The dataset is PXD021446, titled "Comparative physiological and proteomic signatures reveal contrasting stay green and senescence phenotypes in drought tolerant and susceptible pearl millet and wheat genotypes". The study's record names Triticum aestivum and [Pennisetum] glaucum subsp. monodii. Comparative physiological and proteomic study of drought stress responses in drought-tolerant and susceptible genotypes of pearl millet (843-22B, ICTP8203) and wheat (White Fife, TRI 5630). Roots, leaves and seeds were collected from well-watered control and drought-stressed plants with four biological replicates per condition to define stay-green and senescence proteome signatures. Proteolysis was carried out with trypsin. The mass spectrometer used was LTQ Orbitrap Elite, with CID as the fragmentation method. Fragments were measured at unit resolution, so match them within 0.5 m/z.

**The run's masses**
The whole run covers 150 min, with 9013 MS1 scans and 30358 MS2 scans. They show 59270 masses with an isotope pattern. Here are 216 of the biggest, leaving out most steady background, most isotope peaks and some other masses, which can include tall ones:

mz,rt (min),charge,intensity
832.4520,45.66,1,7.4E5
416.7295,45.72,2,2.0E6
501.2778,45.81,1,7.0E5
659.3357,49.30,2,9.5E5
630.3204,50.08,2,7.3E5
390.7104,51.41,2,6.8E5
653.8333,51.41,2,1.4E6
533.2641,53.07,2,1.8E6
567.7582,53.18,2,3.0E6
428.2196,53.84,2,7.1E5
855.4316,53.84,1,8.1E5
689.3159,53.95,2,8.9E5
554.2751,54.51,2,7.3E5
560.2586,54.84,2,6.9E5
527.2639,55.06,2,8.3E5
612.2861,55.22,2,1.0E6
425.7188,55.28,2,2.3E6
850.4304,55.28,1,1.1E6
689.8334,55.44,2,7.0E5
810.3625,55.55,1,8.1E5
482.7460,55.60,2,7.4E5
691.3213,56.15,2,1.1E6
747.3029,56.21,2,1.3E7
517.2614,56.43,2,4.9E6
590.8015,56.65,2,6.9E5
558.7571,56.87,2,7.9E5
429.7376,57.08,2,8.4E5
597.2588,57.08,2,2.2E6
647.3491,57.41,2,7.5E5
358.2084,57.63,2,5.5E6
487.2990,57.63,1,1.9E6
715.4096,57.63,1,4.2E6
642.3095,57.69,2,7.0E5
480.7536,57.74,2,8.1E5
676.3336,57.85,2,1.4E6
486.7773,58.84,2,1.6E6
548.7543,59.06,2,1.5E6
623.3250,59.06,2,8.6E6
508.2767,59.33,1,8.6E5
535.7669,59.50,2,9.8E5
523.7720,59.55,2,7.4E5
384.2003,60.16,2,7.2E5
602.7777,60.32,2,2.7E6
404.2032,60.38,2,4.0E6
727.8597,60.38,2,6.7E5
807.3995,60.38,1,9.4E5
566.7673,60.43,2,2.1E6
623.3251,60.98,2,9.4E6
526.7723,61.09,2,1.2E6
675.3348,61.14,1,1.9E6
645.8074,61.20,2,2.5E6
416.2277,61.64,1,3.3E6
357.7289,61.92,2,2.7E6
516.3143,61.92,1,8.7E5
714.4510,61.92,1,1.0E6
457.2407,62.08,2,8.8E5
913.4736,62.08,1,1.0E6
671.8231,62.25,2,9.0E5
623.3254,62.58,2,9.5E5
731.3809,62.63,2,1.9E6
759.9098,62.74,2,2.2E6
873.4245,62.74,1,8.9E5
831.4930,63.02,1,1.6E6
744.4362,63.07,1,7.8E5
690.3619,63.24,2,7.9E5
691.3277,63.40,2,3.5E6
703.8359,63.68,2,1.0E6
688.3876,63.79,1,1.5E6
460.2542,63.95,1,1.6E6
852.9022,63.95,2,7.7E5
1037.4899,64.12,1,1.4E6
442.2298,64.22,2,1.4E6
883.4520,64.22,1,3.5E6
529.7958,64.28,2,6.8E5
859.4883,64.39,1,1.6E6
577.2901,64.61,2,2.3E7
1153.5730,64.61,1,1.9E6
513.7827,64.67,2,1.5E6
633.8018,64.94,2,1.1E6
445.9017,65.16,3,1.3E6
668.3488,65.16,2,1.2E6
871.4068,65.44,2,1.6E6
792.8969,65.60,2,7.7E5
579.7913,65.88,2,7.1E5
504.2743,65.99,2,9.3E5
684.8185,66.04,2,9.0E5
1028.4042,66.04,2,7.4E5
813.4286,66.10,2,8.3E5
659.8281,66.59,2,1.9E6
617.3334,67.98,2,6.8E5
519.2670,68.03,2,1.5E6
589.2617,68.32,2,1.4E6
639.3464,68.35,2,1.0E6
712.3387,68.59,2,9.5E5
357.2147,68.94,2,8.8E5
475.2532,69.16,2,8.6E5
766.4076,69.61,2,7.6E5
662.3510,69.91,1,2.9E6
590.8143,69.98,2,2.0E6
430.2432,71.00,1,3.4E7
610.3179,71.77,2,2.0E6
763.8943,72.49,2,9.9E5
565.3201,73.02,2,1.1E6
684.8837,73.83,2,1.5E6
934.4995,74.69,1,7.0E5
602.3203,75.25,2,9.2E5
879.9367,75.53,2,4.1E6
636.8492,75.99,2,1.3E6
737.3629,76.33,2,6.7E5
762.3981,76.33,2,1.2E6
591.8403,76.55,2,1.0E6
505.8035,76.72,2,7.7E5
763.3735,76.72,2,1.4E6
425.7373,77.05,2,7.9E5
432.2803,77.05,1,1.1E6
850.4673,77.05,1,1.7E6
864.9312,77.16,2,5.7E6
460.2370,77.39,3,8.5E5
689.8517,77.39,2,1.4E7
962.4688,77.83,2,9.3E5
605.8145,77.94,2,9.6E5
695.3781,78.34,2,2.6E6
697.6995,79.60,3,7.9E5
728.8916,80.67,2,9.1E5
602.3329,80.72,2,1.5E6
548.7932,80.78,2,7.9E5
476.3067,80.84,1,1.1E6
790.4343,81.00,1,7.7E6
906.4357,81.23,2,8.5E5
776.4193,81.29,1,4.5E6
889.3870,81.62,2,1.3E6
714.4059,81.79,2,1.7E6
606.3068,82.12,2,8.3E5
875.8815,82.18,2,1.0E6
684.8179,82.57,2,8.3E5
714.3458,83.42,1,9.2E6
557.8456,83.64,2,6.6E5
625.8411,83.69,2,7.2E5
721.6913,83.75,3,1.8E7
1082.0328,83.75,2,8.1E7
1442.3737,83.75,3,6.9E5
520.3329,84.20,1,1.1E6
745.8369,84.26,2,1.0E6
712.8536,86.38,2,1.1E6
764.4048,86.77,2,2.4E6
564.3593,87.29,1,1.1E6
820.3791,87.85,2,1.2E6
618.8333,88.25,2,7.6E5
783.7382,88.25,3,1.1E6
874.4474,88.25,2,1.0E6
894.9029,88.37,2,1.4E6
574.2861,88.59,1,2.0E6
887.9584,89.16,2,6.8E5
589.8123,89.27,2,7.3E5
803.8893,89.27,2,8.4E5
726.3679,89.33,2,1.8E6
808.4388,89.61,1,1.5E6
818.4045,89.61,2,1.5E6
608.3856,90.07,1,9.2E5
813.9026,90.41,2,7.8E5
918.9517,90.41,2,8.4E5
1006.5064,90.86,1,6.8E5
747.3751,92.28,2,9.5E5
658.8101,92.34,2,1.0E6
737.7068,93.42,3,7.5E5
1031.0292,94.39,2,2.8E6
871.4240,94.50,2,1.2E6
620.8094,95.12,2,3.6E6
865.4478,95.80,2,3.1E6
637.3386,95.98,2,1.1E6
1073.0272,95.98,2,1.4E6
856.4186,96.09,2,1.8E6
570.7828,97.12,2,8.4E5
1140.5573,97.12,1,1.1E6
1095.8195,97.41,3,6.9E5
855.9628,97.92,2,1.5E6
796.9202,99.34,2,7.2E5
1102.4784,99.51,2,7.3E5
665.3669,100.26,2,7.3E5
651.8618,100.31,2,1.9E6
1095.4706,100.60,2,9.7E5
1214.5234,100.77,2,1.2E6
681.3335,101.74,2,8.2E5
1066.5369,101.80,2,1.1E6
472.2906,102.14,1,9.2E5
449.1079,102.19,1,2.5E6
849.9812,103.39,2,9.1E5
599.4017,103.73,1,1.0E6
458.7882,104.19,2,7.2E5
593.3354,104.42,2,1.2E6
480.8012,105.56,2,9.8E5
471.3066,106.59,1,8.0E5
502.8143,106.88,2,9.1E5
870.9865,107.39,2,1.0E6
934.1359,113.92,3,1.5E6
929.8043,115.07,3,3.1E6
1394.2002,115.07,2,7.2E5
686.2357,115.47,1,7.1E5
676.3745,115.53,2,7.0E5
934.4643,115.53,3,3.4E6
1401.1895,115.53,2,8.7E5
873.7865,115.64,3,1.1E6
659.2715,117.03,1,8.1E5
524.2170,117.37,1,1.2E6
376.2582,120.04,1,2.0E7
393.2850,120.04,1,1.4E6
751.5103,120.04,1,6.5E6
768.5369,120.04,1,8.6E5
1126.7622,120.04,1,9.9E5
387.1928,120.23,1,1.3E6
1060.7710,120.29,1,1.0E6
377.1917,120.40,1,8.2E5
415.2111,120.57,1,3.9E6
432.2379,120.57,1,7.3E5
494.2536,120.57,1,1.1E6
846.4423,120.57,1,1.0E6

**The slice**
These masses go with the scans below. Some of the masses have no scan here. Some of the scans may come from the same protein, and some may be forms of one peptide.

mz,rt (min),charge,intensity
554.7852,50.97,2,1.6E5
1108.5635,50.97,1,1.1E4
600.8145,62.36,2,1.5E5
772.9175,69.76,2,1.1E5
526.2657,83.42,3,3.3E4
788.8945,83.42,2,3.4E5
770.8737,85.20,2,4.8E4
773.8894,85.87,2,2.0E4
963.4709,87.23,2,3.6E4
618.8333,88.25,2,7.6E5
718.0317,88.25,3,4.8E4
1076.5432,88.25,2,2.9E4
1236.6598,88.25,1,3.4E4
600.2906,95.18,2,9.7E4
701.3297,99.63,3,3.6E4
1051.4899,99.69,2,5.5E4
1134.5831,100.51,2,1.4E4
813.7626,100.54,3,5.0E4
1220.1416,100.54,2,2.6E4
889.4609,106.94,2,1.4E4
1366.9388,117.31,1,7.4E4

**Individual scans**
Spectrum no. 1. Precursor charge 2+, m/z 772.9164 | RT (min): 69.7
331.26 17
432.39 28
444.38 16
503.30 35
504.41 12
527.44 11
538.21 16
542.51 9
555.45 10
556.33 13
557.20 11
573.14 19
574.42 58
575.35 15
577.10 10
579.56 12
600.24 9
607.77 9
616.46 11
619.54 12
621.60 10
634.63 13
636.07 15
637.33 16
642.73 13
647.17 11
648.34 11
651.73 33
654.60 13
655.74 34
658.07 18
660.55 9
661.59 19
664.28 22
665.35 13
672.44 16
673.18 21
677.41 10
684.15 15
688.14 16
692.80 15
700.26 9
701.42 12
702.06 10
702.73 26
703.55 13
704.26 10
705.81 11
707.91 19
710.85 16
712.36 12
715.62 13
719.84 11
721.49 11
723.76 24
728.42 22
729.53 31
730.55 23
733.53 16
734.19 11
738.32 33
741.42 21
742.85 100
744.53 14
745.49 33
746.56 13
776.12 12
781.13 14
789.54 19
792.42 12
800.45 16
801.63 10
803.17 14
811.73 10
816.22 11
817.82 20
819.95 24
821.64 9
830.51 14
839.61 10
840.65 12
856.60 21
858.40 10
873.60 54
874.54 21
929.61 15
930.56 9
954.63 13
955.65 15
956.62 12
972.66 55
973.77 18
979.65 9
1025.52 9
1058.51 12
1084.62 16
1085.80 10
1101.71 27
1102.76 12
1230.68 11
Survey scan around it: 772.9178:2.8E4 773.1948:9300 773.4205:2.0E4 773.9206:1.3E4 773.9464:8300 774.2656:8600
Marked peaks: 331.26 y3+ +ALK, 432.39 y4+ +T, 503.30 y5+ +A, 574.42 y6+ +A, 745.49 y7+ +K[Carbamyl], 873.60 y8+ +Q, 972.66 y9+ +V, 1101.71 y10+ +E, 1230.68 y11+ +E, 444.38 b4+, 672.44 b6+ +EV, 800.45 b7+ +Q, 856.60 y8-NH3+, 955.65 y9-NH3+, 1084.62 y10-NH3+, 556.33 b5-NH3+, 1025.52 b9-NH3+, 504.41 y5+ iso1, 575.35 y6+ iso1, 746.56 y7+ iso1, 801.63 b7+ iso1, 874.54 y8+ iso1, 956.62 y9-NH3+ iso1, 973.77 y9+ iso1, 1085.80 y10-NH3+ iso1, 1102.76 y10+ iso1
ID: VTNEEVQK[Carbamyl]AATALK
Confidence: 0.90

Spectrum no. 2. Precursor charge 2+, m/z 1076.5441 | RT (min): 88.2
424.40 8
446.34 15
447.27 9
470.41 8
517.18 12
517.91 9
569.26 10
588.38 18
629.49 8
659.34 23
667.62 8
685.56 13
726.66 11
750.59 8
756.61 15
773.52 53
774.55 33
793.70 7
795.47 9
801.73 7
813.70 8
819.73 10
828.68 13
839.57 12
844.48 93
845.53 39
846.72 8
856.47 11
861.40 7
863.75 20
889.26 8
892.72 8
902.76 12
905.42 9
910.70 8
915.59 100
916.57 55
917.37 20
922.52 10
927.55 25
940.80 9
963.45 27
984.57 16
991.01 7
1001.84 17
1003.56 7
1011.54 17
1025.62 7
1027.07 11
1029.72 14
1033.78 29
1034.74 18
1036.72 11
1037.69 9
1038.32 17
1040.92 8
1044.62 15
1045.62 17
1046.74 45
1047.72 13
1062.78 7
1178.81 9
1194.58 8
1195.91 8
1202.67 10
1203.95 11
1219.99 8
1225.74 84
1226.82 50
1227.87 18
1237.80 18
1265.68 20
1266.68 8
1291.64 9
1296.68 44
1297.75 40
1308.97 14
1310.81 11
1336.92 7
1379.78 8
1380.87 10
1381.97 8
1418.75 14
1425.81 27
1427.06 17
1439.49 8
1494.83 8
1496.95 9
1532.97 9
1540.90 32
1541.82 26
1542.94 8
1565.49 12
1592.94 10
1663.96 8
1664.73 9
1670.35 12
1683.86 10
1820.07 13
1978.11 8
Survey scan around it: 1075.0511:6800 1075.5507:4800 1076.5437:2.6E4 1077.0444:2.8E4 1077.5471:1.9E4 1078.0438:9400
Marked peaks: 446.34 y4+, 517.18 y5+ +A, 588.38 y6+ +A, 659.34 y7+ +A, 773.52 y8+ +N, 844.48 y9+ +A, 915.59 y10+ +A, 1062.78 y11+ +F, 1225.74 y12+ +Y, 1296.68 y13+ +A, 1425.81 y14+ +E, 1540.90 y15+ +D, 984.57 y19++, 856.47 b8+, 927.55 b9+ +A, 1237.80 b11+ +YF, 1379.78 b13+ +AA, 1820.07 b18+, 1978.11 b20+ +AS, 1044.62 y11-H2O+, 1045.62 y11-NH3+, 424.40 b5-NH3+, 839.57 b8-NH3+, 1291.64 b12-NH3+, 774.55 y8+ iso1, 845.53 y9+ iso1, 916.57 y10+ iso1, 1226.82 y12+ iso1, 1297.75 y13+ iso1, 1541.82 y15+ iso1
ID: ALAGQK[Carbamyl]DEAYFAANAAALASR
Confidence: 0.85
Runners-up: something else 0.15

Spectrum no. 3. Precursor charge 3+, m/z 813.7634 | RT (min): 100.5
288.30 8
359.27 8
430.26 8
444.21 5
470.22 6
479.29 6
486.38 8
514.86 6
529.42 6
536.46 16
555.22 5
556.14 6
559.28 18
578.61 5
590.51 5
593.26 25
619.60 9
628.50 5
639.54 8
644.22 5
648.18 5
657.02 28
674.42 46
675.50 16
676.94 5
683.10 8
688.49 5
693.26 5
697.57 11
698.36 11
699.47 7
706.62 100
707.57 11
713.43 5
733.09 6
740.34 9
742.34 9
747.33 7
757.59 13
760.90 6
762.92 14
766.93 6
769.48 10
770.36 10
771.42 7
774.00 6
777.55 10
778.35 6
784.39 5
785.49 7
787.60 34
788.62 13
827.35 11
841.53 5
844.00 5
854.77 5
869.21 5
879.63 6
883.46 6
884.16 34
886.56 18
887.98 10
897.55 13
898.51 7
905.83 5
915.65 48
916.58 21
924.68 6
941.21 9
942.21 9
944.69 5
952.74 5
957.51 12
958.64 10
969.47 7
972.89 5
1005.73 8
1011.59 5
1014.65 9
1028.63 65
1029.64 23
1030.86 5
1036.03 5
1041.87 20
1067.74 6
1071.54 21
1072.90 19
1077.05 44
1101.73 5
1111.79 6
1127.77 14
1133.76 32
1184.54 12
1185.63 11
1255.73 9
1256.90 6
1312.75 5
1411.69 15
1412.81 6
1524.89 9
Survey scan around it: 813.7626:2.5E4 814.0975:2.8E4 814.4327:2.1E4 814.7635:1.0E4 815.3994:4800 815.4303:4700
Marked peaks: 288.30 y2+ +LR, 359.27 y3+ +A, 430.26 y4+ +A, 559.28 y5+ +E, 674.42 y6+ +D, 787.60 y7+ +I, 915.65 y8+ +Q, 1028.63 y9+ +I, 514.86 y9++, 1127.77 y10+ +V, 1255.73 y11+ +Q, 628.50 y11++, 713.43 y13++ +GI, 742.34 y14++ +G, 777.55 y15++ +A, 529.42 b4+, 757.59 b6+ +DL, 886.56 b7+ +E, 957.51 b8+ +A, 479.29 b8++, 1014.65 b9+ +G, 1071.54 b10+ +G, 536.46 b10++, 1184.54 b11+ +I, 593.26 b11++, 1312.75 b12+ +Q, 657.02 b12++, 1411.69 b13+ +V, 706.62 b13++, 1524.89 b14+ +I, 762.92 b14++, 827.35 b15++ +Q, 941.21 b17++ +ID, 1005.73 b18++ +E, 769.48 y7-H2O+, 897.55 y8-H2O+, 619.60 y11-H2O++, 697.57 b13-H2O++, 675.50 y6+ iso1, 788.62 y7+ iso1, 898.51 y8-H2O+ iso1, 916.58 y8+ iso1, 1029.64 y9+ iso1, 1185.63 b11+ iso1, 1256.90 y11+ iso1, 1412.81 b13+ iso1
ID: K[Carbamyl]EVEDLEAGGIQVIQIDEAALR
Confidence: 0.65
Runners-up: [Carbamyl]-KEVEDLEAGGIQVIQIDEAALR 0.10; something else 0.25
Localization is not certain.

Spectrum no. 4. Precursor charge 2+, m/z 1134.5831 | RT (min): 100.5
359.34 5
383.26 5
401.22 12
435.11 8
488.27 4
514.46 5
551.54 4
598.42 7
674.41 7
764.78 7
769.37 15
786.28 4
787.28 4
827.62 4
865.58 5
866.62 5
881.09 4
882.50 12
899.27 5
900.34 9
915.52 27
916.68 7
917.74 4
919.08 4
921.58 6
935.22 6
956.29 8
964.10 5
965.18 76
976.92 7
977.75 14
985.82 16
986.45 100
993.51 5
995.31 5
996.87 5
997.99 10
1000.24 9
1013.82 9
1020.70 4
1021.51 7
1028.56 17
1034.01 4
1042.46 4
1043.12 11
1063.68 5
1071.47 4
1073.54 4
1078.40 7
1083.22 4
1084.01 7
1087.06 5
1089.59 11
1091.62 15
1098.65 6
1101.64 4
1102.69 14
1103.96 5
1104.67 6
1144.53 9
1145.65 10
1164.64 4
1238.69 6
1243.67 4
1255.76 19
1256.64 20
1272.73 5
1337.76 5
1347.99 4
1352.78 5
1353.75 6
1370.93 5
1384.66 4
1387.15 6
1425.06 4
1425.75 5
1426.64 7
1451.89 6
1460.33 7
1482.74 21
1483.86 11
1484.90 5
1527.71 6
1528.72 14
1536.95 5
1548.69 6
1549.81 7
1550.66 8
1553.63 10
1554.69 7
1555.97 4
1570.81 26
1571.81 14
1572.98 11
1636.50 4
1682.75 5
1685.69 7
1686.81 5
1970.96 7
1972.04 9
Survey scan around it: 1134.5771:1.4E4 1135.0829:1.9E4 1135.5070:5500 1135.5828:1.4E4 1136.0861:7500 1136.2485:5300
Marked peaks: 359.34 y3+ +ALR, 674.41 y6+ +DEA, 915.52 y8+ +QI, 1028.56 y9+ +I, 1255.76 y11+ +QV, 1425.75 y13+ +GI, 1482.74 y14+ +G, 1553.63 y15+ +A, 1682.75 y16+ +E, 956.29 y18++ +DL, 1020.70 y19++ +E, 786.28 b7+, 900.34 b9+ +GG, 1353.75 b13+, 1238.69 y11-NH3+, 1536.95 y15-NH3+, 882.50 b9-H2O+, 995.31 b10-H2O+, 769.37 y7-H2O+ or b7-NH3+, 916.68 y8+ iso1, 1483.86 y14+ iso1, 1554.69 y15+ iso1
ID: EVEDLEAGGIQVIQIDEAALR
Confidence: 0.90

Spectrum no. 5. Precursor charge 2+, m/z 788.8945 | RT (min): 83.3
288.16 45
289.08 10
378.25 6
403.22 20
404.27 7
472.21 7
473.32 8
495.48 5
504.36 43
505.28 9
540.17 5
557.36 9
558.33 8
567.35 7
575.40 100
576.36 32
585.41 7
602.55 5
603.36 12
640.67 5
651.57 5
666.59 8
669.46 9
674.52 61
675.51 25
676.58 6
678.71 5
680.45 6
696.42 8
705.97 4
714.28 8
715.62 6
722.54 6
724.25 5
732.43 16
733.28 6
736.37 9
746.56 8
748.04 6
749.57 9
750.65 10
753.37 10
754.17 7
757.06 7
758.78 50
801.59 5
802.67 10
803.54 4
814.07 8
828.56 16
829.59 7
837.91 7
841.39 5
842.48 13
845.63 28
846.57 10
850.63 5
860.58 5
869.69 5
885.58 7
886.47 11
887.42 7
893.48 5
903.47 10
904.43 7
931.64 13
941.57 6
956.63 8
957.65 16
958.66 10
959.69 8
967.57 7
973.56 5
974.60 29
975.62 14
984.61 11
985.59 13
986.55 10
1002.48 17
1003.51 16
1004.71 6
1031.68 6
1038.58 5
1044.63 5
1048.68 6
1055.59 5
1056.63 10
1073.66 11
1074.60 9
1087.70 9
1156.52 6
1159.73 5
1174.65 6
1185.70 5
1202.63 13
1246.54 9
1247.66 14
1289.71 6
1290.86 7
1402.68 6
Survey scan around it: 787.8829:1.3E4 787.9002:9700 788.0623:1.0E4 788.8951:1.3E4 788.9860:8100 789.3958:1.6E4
Marked peaks: 288.16 y2+ +LR, 403.22 y3+ +D, 504.36 y4+ +T, 575.40 y5+ +A, 674.52 y6+ +V, 845.63 y7+ +K[Carbamyl], 974.60 y8+ +E, 1087.70 y9+ +L, 1202.63 y10+ +D, 603.36 b6+, 732.43 b7+ +E, 903.47 b8+ +K[Carbamyl], 1002.48 b9+ +V, 1073.66 b10+ +A, 1174.65 b11+ +T, 1289.71 b12+ +D, 557.36 y5-H2O+, 828.56 y7-NH3+, 956.63 y8-H2O+, 957.65 y8-NH3+, 1185.70 y10-NH3+, 472.21 b5-H2O+, 585.41 b6-H2O+, 714.28 b7-H2O+, 885.58 b8-H2O+, 886.47 b8-NH3+, 984.61 b9-H2O+, 985.59 b9-NH3+, 1055.59 b10-H2O+, 1056.63 b10-NH3+, 1156.52 b11-H2O+, 404.27 y3+ iso1, 505.28 y4+ iso1, 576.36 y5+ iso1, 675.51 y6+ iso1, 733.28 b7+ iso1, 829.59 y7-NH3+ iso1, 846.57 y7+ iso1, 887.42 b8-NH3+ iso1, 904.43 b8+ iso1, 958.66 y8-NH3+ iso1, 975.62 y8+ iso1, 986.55 b9-NH3+ iso1, 1074.60 b10+ iso1
ID: SSAEDLEK[Carbamyl]VATDLR
Confidence: 0.90

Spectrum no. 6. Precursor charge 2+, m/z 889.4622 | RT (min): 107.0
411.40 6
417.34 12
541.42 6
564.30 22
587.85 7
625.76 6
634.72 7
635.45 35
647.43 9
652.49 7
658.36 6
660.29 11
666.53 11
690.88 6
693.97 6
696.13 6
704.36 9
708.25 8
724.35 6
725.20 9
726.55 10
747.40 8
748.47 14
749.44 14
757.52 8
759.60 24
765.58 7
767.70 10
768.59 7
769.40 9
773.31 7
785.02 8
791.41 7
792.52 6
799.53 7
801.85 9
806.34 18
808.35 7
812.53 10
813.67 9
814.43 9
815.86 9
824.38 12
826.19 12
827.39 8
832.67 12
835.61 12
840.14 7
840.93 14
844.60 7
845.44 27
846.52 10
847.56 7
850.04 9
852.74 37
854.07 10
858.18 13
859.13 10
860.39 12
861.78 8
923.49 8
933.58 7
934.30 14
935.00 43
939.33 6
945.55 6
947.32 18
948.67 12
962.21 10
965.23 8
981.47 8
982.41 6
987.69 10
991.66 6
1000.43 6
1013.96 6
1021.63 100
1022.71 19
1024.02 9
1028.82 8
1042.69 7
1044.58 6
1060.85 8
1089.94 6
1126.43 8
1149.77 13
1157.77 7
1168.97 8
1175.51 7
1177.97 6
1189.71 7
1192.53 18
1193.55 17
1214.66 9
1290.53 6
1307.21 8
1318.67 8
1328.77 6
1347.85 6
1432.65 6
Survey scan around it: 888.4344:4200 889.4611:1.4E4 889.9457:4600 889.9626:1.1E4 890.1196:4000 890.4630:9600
Marked peaks: 417.34 y4+, 564.30 y5+ +F, 635.45 y6+ +A, 748.47 y7+ +L, 935.00 y8+ +W, 1021.63 y9+ +S, 1192.53 y10+ +K[Carbamyl], 757.52 b6+, 844.60 b7+ +S, 1214.66 b10+ +WLA, 1432.65 b12+ +FA, 1022.71 y9+ iso1, 1193.55 y10+ iso1
ID: LDDEIK[Carbamyl]SWLAFAAQK
Confidence: 0.90

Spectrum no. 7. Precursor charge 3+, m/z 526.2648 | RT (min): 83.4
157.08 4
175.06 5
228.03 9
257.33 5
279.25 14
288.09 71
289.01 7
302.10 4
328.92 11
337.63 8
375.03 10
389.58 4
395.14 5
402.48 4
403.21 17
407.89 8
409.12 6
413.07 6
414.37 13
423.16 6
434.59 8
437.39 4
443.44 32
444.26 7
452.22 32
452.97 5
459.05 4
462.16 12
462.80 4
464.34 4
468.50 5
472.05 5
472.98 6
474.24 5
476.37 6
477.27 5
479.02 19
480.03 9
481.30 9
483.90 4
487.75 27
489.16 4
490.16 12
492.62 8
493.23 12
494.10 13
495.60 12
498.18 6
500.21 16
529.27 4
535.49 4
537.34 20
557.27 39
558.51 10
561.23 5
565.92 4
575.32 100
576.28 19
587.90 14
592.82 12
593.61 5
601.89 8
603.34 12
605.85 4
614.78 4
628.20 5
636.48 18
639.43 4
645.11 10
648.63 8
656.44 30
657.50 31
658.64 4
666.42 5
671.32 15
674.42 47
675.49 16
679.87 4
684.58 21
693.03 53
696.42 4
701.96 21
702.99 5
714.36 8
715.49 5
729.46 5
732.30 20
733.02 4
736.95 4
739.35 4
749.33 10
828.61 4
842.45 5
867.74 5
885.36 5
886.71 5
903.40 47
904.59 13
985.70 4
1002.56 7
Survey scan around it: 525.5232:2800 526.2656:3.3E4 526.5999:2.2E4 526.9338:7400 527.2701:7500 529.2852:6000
The same neutral mass as scan 5, in a different charge state and at about the same time. Shared peaks include that scan's b6+, b7+, b8+, b9+, y2+, y3+, y5+ and y6+.
Marked peaks: 288.09 y2+ +LR, 403.21 y3+ +D, 575.32 y5+ +AT, 674.42 y6+ +V, 487.75 y8++ +EK[Carbamyl], 601.89 y10++ +DL, 666.42 y11++ +E, 375.03 b4+, 490.16 b5+ +D, 603.34 b6+ +L, 732.30 b7+ +E, 903.40 b8+ +K[Carbamyl], 452.22 b8++, 1002.56 b9+ +V, 537.34 b10++ +A, 587.90 b11++ +T, 557.27 y5-H2O+, 414.37 y7-H2O++, 592.82 y10-H2O++, 228.03 b3-H2O+, 885.36 b8-H2O+, 443.44 b8-H2O++, 636.48 b12-H2O++, 462.16 a5+, 693.03 b13-H2O++ or y12-H2O++, 701.96 y12++ or b13++, 576.28 y5+ iso1, 675.49 y6+ iso1, 904.59 b8+ iso1
ID: SSAEDLEK[Carbamyl]VATDLR
Confidence: 0.90

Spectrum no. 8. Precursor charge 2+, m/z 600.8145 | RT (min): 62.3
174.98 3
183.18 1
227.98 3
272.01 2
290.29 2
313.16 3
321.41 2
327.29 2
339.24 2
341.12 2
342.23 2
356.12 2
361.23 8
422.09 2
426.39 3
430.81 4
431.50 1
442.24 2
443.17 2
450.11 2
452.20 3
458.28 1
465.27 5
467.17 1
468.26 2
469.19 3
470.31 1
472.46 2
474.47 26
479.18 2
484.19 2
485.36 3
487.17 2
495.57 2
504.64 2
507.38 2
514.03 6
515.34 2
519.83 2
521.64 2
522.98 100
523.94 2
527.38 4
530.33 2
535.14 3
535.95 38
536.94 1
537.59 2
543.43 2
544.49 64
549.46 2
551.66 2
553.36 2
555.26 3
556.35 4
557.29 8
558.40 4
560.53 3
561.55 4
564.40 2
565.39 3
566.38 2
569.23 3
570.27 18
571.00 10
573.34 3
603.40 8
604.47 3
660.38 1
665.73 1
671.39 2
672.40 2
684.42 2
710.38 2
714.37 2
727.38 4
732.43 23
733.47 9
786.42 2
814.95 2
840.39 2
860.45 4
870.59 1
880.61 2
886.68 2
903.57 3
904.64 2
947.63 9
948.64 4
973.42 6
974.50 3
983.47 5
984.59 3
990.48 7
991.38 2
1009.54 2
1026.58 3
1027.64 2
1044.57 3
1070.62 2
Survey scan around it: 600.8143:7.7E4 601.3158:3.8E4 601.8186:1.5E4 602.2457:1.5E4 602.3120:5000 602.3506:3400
Marked peaks: none made
ID: none found

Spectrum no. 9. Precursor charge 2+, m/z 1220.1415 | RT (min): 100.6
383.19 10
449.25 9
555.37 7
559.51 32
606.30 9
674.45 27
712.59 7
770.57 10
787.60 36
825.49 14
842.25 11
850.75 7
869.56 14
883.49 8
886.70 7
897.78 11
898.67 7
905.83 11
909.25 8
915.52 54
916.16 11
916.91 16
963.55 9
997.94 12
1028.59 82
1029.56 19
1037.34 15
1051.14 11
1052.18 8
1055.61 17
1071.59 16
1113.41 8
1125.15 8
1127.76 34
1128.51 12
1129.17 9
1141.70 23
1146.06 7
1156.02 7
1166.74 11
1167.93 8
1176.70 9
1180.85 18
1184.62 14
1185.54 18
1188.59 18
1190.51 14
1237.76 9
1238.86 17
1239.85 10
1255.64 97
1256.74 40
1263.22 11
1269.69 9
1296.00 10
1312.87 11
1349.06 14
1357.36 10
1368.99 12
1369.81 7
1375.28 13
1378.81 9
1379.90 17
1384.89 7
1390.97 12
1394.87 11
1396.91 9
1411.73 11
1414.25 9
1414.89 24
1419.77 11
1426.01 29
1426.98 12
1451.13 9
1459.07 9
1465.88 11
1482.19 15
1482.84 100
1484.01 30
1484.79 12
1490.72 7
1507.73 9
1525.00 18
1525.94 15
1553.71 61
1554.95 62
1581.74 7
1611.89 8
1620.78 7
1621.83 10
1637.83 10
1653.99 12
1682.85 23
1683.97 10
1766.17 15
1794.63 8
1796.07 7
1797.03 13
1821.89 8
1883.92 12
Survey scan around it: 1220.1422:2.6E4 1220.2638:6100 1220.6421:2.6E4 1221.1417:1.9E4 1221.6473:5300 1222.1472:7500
Compared with scan 4, this peptide measures about 171.12 Da heavier. Shared peaks include that scan's y6+, y8+, y9+, y11+, y13+, y14+, y15+ and y16+. Moved by the same mass: that scan's b9+ to 1071.59 (b10+ here), b13+ to 1525.00 (b14+ here).
Marked peaks: 559.51 y5+, 674.45 y6+ +D, 787.60 y7+ +I, 915.52 y8+ +Q, 1028.59 y9+ +I, 1127.76 y10+ +V, 1255.64 y11+ +Q, 1368.99 y12+ +I, 1426.01 y13+ +G, 1482.84 y14+ +G, 1553.71 y15+ +A, 1682.85 y16+ +E, 842.25 y16++, 1796.07 y17+ +L, 886.70 b7+, 1071.59 b10+ +AGG, 1184.62 b11+ +I, 1312.87 b12+ +Q, 1411.73 b13+ +V, 1525.00 b14+ +I, 1766.17 b16+ +QI, 770.57 y7-NH3+, 1237.76 y11-H2O+, 1238.86 y11-NH3+, 1465.88 y14-NH3+, 383.19 b3-NH3+, 869.56 b7-NH3+, 1166.74 b11-H2O+, 1394.87 b13-NH3+, 1029.56 y9+ iso1, 1167.93 b11-H2O+ iso1, 1239.85 y11-NH3+ iso1, 1256.74 y11+ iso1, 1369.81 y12+ iso1, 1426.98 y13+ iso1, 1484.01 y14+ iso1, 1525.94 b14+ iso1, 1683.97 y16+ iso1
ID: K[Carbamyl]EVEDLEAGGIQVIQIDEAALR
Confidence: 0.70
Runners-up: [Carbamyl]-KEVEDLEAGGIQVIQIDEAALR 0.15; something else 0.15
Localization is not certain.

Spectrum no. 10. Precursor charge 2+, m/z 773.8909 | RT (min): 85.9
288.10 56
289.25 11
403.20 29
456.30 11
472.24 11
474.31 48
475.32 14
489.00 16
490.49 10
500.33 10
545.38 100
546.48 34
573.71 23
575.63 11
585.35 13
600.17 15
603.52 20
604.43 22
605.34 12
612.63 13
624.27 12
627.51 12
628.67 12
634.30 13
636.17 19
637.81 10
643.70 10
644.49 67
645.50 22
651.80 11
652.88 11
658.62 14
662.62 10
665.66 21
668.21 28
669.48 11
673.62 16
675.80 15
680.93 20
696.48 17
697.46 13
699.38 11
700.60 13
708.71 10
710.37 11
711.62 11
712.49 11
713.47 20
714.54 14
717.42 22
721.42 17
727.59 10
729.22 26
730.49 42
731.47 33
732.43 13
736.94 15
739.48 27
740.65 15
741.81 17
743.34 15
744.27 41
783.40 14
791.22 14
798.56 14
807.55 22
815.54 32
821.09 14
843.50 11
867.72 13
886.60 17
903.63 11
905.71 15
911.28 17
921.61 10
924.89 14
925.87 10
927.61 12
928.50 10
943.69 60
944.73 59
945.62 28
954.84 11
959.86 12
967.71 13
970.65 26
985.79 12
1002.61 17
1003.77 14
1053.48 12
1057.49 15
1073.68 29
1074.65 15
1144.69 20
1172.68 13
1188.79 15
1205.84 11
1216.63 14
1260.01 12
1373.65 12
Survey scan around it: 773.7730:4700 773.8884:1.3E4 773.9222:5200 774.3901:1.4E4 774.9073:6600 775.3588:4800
Marked peaks: 288.10 y2+ +LR, 403.20 y3+ +D, 474.31 y4+ +A, 545.38 y5+ +A, 644.49 y6+ +V, 815.54 y7+ +K[Carbamyl], 1057.49 y9+ +LE, 1172.68 y10+ +D, 730.49 y13++ +SAE, 603.52 b6+, 1002.61 b9+ +EK[Carbamyl]V, 1073.68 b10+ +A, 1144.69 b11+ +A, 472.24 b5-H2O+, 585.35 b6-H2O+, 475.32 y4+ iso1, 546.48 y5+ iso1, 645.50 y6+ iso1, 1003.77 b9+ iso1, 1074.65 b10+ iso1
ID: SSAEDLEK[Carbamyl]VAADLR
Confidence: 0.90

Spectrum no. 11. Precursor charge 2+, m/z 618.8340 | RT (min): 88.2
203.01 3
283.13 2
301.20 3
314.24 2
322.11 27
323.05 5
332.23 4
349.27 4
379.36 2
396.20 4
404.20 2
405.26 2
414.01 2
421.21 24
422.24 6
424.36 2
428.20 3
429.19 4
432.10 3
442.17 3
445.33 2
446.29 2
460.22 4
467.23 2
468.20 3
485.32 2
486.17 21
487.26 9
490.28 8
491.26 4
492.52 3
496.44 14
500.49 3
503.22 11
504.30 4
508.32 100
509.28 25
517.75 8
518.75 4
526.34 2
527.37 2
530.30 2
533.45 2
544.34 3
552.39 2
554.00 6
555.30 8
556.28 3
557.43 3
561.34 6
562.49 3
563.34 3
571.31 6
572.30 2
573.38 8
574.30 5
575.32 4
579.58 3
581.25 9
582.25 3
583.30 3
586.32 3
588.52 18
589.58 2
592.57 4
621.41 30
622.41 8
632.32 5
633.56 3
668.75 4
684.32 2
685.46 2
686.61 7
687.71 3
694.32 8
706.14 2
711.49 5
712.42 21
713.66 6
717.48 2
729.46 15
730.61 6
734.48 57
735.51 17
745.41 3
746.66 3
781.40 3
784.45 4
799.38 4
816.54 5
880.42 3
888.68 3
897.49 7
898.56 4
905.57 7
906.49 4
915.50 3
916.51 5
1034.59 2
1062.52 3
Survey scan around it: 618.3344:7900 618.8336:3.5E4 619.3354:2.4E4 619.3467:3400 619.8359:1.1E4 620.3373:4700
Marked peaks: 322.11 y2+ +FR, 421.21 y3+ +V, 508.32 y4+ +S, 621.41 y5+ +L, 734.48 y6+ +L, 905.57 y7+ +K[Carbamyl], 517.75 y8++ +E, 203.01 b2+ +SD, 503.22 b4+ +EK[Carbamyl], 729.46 b6+ +LL, 915.50 b8+ +SV, 1062.52 b9+ +F, 404.20 y3-NH3+, 490.28 y4-H2O+, 717.48 y6-NH3+, 486.17 b4-NH3+, 712.42 b6-NH3+, 799.38 b7-NH3+, 897.49 b8-H2O+, 422.24 y3+ iso1, 487.26 b4-NH3+ iso1, 504.30 b4+ iso1, 509.28 y4+ iso1, 622.41 y5+ iso1, 730.61 b6+ iso1, 735.51 y6+ iso1, 906.49 y7+ iso1
ID: SDEK[Carbamyl]LLSVFR
Confidence: 0.90

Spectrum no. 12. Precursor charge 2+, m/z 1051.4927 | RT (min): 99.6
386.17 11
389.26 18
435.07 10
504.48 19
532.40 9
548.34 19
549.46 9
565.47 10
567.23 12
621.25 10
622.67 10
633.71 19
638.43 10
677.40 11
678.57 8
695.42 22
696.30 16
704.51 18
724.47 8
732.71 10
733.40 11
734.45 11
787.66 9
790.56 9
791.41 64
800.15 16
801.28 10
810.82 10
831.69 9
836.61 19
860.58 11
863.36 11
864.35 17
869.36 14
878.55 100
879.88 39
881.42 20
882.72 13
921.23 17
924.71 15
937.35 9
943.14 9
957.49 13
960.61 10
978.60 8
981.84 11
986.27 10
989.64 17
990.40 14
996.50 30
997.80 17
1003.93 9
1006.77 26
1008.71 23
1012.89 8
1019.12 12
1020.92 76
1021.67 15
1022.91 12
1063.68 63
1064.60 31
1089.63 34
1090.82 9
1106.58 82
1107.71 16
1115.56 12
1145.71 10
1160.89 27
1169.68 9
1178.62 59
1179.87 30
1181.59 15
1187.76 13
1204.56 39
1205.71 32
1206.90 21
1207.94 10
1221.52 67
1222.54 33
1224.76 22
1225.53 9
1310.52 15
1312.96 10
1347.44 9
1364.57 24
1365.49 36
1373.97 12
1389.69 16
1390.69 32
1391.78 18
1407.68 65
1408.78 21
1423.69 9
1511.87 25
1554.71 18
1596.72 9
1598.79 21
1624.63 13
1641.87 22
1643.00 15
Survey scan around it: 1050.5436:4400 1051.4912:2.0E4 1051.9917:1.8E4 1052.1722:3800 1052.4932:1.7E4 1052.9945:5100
Marked peaks: 389.26 y3+ +LEK, 791.41 y7+, 878.55 y8+ +S, 1106.58 y10+ +GK[Carbamyl], 1221.52 y11+ +D, 1407.68 y12+ +W, 1554.71 y13+ +F, 1641.87 y14+ +S, 548.34 b5+, 695.42 b6+ +F, 881.42 b7+ +W, 996.50 b8+ +D, 1224.76 b10+ +GK[Carbamyl], 1598.79 b14+, 1204.56 y11-NH3+, 1389.69 y12-H2O+, 1390.69 y12-NH3+, 677.40 b6-H2O+, 863.36 b7-H2O+, 704.51 y6+ or y12++, 549.46 b5+ iso1, 1107.71 y10+ iso1, 1205.71 y11-NH3+ iso1, 1222.54 y11+ iso1, 1391.78 y12-NH3+ iso1, 1408.78 y12+ iso1, 1643.00 y14+ iso1
ID: FALESFWDGK[Carbamyl]SSAEDLEK
Confidence: 0.90

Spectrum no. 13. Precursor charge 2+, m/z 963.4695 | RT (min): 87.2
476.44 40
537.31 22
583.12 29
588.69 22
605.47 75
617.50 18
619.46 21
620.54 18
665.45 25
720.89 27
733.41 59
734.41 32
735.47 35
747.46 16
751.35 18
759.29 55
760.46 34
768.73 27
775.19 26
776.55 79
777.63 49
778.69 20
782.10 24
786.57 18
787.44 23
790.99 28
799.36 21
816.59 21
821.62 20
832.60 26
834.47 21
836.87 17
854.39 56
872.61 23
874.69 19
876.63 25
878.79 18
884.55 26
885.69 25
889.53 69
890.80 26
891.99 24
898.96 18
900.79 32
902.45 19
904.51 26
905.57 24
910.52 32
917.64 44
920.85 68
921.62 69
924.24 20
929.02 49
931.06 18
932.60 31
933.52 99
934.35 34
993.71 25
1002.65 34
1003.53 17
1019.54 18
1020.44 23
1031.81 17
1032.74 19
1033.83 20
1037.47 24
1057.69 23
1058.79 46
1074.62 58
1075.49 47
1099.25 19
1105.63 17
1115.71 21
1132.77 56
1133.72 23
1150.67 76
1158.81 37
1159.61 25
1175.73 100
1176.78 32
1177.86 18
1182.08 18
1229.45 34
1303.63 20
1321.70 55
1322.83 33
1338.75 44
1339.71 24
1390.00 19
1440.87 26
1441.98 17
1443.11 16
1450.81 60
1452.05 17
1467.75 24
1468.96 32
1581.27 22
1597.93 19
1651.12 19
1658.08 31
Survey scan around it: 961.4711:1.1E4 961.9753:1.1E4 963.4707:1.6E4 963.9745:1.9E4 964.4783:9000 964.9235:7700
Marked peaks: 476.44 y4+, 605.47 y5+ +E, 776.55 y6+ +K[Carbamyl], 889.53 y7+ +I, 1074.62 y9+ +NA, 1175.73 y10+ +T, 1338.75 y11+ +Y, 1467.75 y12+ +E, 751.35 b6+, 1037.47 b9+ +TNA, 1150.67 b10+ +I, 1321.70 b11+ +K[Carbamyl], 1450.81 b12+ +E, 872.61 y7-NH3+, 1057.69 y9-NH3+, 733.41 b6-H2O+, 834.47 b7-H2O+, 1019.54 b9-H2O+, 1020.44 b9-NH3+, 1303.63 b11-H2O+, 734.41 b6-H2O+ iso1, 777.63 y6+ iso1, 1075.49 y9+ iso1, 1176.78 y10+ iso1, 1322.83 b11+ iso1, 1339.71 y11+ iso1
ID: ISEEEYTNAIK[Carbamyl]EEISK
Confidence: 0.90

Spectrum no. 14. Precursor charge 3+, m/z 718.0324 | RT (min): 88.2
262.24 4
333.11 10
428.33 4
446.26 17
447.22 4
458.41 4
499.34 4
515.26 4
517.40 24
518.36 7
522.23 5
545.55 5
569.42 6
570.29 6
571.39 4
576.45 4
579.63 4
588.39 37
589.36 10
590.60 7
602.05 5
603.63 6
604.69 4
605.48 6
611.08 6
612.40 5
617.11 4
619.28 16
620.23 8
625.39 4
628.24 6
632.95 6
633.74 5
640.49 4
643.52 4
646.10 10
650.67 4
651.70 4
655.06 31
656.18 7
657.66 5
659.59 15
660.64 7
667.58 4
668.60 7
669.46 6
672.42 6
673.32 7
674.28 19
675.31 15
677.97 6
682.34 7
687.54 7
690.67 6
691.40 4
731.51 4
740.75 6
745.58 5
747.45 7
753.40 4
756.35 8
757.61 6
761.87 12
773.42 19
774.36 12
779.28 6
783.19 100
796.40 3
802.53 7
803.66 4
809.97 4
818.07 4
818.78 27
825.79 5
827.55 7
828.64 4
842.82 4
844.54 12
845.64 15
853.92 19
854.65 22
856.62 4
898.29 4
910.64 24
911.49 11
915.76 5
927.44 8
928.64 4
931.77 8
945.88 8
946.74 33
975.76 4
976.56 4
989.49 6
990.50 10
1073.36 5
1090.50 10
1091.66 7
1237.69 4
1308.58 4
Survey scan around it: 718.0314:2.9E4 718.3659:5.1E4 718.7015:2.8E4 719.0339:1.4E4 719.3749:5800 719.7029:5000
The same neutral mass as scan 2, at another charge and at about the same time. Recurring here: scan 2's b9+, b11+, y4+, y5+, y6+, y7+, y8+ and y9+.
Marked peaks: 262.24 y2+ +SR, 333.11 y3+ +A, 446.26 y4+ +L, 517.40 y5+ +A, 588.39 y6+ +A, 659.59 y7+ +A, 773.42 y8+ +N, 844.54 y9+ +A, 458.41 y10++ +A, 612.40 b6+, 927.44 b9+ +DEA, 1090.50 b10+ +Y, 1237.69 b11+ +F, 619.28 b11++, 1308.58 b12+ +A, 655.06 b12++, 747.45 b14++ +AN, 783.19 b15++ +A, 818.78 b16++ +A, 853.92 b17++ +A, 910.64 b18++ +L, 945.88 b19++ +A, 989.49 b20++ +S, 499.34 y5-H2O+, 756.35 y8-NH3+, 761.87 y15-H2O++, 646.10 b12-H2O++, 447.22 y4+ iso1, 518.36 y5+ iso1, 589.36 y6+ iso1, 660.64 y7+ iso1, 774.36 y8+ iso1, 928.64 b9+ iso1, 1091.66 b10+ iso1
ID: ALAGQK[Carbamyl]DEAYFAANAAALASR
Confidence: 0.80
Runners-up: [Carbamyl]-ALAGQKDEAYFAANAAALASR 0.05; something else 0.15
Localization is not certain.

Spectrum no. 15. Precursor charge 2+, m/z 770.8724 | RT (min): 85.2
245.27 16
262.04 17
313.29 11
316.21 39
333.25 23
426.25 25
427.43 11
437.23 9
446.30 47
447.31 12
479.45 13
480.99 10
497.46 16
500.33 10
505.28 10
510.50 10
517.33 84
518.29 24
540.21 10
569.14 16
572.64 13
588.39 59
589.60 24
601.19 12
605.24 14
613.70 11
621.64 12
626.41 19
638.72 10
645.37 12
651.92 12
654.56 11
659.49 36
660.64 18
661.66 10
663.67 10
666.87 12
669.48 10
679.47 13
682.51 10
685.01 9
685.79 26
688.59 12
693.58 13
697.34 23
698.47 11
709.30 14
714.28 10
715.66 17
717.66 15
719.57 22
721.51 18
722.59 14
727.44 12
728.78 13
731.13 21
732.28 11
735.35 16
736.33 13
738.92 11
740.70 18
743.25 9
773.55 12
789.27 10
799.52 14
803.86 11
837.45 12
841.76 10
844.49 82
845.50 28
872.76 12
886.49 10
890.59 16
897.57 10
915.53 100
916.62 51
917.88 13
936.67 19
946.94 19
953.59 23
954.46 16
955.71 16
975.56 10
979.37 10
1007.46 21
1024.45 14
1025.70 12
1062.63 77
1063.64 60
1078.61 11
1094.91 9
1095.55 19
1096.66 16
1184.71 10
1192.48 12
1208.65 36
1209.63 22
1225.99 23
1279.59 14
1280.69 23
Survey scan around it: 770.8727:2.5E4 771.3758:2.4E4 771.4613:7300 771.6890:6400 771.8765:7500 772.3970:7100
Relative to scan 2, the neutral mass is about 611.34 Da lighter. Recurring here: scan 2's y4+, y5+, y6+, y7+, y8+, y9+, y10+ and y11+. Moved by the same mass: that scan's b9+ to 316.21 (b3+ here), b11+ to 626.41 (b5+ here), b18+ to 1208.65 (b12+ here).
Marked peaks: 333.25 y3+ +ASR, 446.30 y4+ +L, 517.33 y5+ +A, 588.39 y6+ +A, 659.49 y7+ +A, 773.55 y8+ +N, 844.49 y9+ +A, 915.53 y10+ +A, 1062.63 y11+ +F, 316.21 b3+ +DEA, 626.41 b5+ +YF, 697.34 b6+ +A, 1024.45 b10+, 1095.55 b11+ +A, 1208.65 b12+ +L, 1279.59 b13+ +A, 500.33 y5-NH3+, 897.57 y10-H2O+, 1007.46 b10-NH3+, 245.27 b2+ or y2-NH3+, 447.31 y4+ iso1, 518.29 y5+ iso1, 660.64 y7+ iso1, 698.47 b6+ iso1, 845.50 y9+ iso1, 916.62 y10+ iso1, 1063.64 y11+ iso1, 1096.66 b11+ iso1, 1209.63 b12+ iso1
ID: DEAYFAANAAALASR
Confidence: 0.99

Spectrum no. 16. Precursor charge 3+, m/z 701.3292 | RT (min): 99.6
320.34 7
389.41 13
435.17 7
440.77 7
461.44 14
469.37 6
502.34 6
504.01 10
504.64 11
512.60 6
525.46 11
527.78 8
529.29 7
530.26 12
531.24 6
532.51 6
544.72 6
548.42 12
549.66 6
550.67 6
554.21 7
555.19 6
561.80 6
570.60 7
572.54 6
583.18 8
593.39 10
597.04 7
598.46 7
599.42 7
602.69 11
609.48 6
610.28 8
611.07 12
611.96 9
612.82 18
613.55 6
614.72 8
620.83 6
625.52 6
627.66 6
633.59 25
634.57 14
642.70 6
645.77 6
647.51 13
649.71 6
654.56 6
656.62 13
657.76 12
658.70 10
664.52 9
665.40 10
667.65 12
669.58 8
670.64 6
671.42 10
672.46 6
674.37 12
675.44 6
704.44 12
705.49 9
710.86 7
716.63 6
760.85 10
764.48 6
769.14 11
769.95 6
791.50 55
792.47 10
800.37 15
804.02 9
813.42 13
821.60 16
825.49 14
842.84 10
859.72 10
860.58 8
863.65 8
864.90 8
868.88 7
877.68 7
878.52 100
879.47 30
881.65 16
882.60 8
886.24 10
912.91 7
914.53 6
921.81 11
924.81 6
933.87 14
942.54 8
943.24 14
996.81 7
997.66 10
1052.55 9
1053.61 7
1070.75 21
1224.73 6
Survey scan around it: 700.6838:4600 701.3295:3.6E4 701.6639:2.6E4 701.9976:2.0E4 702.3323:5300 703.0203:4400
The same neutral mass as scan 12, in a different charge state and at about the same time. Shared peaks include that scan's b5+, b7+, b10+, y3+, y7+ and y8+.
Marked peaks: 389.41 y3+ +LEK, 633.59 y5+ +ED, 791.50 y7+ +SA, 878.52 y8+ +S, 525.46 y9++ +K[Carbamyl], 821.60 y14++, 886.24 y15++ +E, 942.54 y16++ +L, 461.44 b4+, 548.42 b5+ +S, 881.65 b7+ +FW, 1224.73 b10+ +DGK[Carbamyl], 656.62 b11++ +S, 704.44 y6+ or y12++, 634.57 y5+ iso1, 792.47 y7+ iso1, 879.47 y8+ iso1, 882.60 b7+ iso1
ID: FALESFWDGK[Carbamyl]SSAEDLEK
Confidence: 0.90

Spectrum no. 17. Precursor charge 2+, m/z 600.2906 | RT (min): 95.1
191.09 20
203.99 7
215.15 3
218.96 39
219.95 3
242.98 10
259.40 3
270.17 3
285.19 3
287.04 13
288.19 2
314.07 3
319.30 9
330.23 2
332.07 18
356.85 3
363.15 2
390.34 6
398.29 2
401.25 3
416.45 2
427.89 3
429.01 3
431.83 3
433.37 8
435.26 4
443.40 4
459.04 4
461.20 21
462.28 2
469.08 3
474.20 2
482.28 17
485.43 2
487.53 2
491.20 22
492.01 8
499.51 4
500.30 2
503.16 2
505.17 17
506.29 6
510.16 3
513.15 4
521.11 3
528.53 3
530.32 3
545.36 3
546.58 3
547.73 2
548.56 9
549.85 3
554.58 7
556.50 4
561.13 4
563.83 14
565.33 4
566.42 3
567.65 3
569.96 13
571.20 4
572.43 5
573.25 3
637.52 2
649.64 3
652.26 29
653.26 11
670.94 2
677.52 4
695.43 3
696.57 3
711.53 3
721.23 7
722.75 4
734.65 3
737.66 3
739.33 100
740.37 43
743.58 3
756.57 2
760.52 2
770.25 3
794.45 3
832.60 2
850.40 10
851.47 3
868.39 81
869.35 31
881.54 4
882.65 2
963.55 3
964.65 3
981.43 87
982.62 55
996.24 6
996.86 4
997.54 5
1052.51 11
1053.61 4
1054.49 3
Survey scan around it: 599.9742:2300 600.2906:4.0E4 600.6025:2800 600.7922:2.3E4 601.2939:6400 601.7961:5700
Compared with scan 12, the neutral mass is about 902.40 Da lighter. Shifted by that mass: that scan's y11+ to 319.30 (y3+ here), y12+ to 505.17 (y4+ here), y13+ to 652.26 (y5+ here), y14+ to 739.33 (y6+ here).
Marked peaks: 319.30 y3+ +DGK, 505.17 y4+ +W, 652.26 y5+ +F, 739.33 y6+ +S, 868.39 y7+ +E, 981.43 y8+ +L, 491.20 y8++, 1052.51 y9+ +A, 218.96 b2+ +FA, 332.07 b3+ +L, 461.20 b4+ +E, 850.40 y7-H2O+, 482.28 y8-H2O++, 314.07 b3-H2O+, 530.32 b5-H2O+, 191.09 a2+, 462.28 b4+ iso1, 506.29 y4+ iso1, 653.26 y5+ iso1, 740.37 y6+ iso1, 851.47 y7-H2O+ iso1, 869.35 y7+ iso1, 982.62 y8+ iso1, 1053.61 y9+ iso1
ID: FALESFWDGK
Confidence: 0.99

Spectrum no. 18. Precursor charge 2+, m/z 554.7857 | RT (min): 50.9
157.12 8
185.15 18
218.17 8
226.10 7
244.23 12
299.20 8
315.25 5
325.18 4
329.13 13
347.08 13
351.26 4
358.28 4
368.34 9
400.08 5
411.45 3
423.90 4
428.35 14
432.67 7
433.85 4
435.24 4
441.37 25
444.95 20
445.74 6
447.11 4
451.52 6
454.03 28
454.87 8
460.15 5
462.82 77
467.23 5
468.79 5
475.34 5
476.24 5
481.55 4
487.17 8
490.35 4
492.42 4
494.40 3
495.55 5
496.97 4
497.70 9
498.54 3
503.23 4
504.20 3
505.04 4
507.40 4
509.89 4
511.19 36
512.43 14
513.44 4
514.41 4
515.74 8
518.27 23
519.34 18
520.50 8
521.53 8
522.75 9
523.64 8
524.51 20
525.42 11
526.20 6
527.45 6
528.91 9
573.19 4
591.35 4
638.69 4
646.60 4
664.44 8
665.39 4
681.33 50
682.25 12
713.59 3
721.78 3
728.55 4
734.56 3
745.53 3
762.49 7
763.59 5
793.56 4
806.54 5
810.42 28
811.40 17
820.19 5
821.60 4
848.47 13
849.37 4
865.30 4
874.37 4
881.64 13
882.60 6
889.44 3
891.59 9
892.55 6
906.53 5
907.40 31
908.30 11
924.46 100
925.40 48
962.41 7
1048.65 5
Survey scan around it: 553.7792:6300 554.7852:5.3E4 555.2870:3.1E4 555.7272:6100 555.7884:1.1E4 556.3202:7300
Marked peaks: 218.17 y2+ +AK, 347.08 y3+ +E, 518.27 y4+ +K[Carbamyl], 681.33 y5+ +Y, 810.42 y6+ +E, 924.46 y7+ +N, 462.82 y7++, 185.15 b2+ +AI, 299.20 b3+ +N, 428.35 b4+ +E, 591.35 b5+ +Y, 762.49 b6+ +K[Carbamyl], 962.41 b8+ +EA, 329.13 y3-H2O+, 906.53 y7-H2O+, 907.40 y7-NH3+, 573.19 b5-H2O+, 874.37 b7-NH3+, 157.12 a2+, 682.25 y5+ iso1, 763.59 b6+ iso1, 811.40 y6+ iso1, 908.30 y7-NH3+ iso1, 925.40 y7+ iso1
ID: AINEYK[Carbamyl]EAK
Confidence: 0.90

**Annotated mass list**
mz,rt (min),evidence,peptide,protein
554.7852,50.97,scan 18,AINEYK[Carbamyl]EAK,5-methyltetrahydropteroyltriglutamate--homocysteine S-methyltransferase (A0A9R1H0S2)
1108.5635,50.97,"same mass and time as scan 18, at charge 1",AINEYK[Carbamyl]EAK,5-methyltetrahydropteroyltriglutamate--homocysteine S-methyltransferase (A0A9R1H0S2)
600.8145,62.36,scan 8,no label,-
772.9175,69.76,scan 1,VTNEEVQK[Carbamyl]AATALK,5-methyltetrahydropteroyltriglutamate--homocysteine S-methyltransferase (A0A9R1H0S2)
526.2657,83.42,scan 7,SSAEDLEK[Carbamyl]VATDLR,5-methyltetrahydropteroyltriglutamate--homocysteine S-methyltransferase (A0A9R1H0S2)
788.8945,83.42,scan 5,SSAEDLEK[Carbamyl]VATDLR,5-methyltetrahydropteroyltriglutamate--homocysteine S-methyltransferase (A0A9R1H0S2)
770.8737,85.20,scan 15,DEAYFAANAAALASR,5-methyltetrahydropteroyltriglutamate--homocysteine S-methyltransferase (A0A9R1H0S2)
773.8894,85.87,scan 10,SSAEDLEK[Carbamyl]VAADLR,a variant or close relative of 5-methyltetrahydropteroyltriglutamate--homocysteine S-methyltransferase (A0A9R1H0S2)
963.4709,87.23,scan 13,ISEEEYTNAIK[Carbamyl]EEISK,5-methyltetrahydropteroyltriglutamate--homocysteine S-methyltransferase (A0A9R1H0S2)
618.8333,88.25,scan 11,SDEK[Carbamyl]LLSVFR,5-methyltetrahydropteroyltriglutamate--homocysteine S-methyltransferase (A0A9R1H0S2)
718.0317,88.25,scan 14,ALAGQK[Carbamyl]DEAYFAANAAALASR (site uncertain),5-methyltetrahydropteroyltriglutamate--homocysteine S-methyltransferase (A0A9R1H0S2)
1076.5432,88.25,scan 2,ALAGQK[Carbamyl]DEAYFAANAAALASR,5-methyltetrahydropteroyltriglutamate--homocysteine S-methyltransferase (A0A9R1H0S2)
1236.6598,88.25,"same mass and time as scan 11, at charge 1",SDEK[Carbamyl]LLSVFR,5-methyltetrahydropteroyltriglutamate--homocysteine S-methyltransferase (A0A9R1H0S2)
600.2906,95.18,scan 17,FALESFWDGK,5-methyltetrahydropteroyltriglutamate--homocysteine S-methyltransferase (A0A9R1H0S2)
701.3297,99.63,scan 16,FALESFWDGK[Carbamyl]SSAEDLEK,5-methyltetrahydropteroyltriglutamate--homocysteine S-methyltransferase (A0A9R1H0S2)
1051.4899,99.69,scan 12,FALESFWDGK[Carbamyl]SSAEDLEK,5-methyltetrahydropteroyltriglutamate--homocysteine S-methyltransferase (A0A9R1H0S2)
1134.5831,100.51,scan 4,EVEDLEAGGIQVIQIDEAALR,5-methyltetrahydropteroyltriglutamate--homocysteine S-methyltransferase (A0A9R1H0S2)
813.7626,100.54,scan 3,K[Carbamyl]EVEDLEAGGIQVIQIDEAALR (uncertain),"5-methyltetrahydropteroyltriglutamate--homocysteine S-methyltransferase (A0A9R1H0S2), if the peptide is right"
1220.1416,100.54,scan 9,K[Carbamyl]EVEDLEAGGIQVIQIDEAALR (site uncertain),5-methyltetrahydropteroyltriglutamate--homocysteine S-methyltransferase (A0A9R1H0S2)
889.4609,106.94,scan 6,LDDEIK[Carbamyl]SWLAFAAQK,5-methyltetrahydropteroyltriglutamate--homocysteine S-methyltransferase (A0A9R1H0S2)
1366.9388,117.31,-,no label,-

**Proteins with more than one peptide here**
- Scans 1, 2, 4, 5, 6, 7, 9, 10, 11, 12, 13, 14, 15, 16, 17 and 18: 13 peptides of 5-methyltetrahydropteroyltriglutamate--homocysteine S-methyltransferase (CFC21_063991, A0A9R1H0S2, Triticum aestivum) or of its close relatives. Scan 3 may belong here too.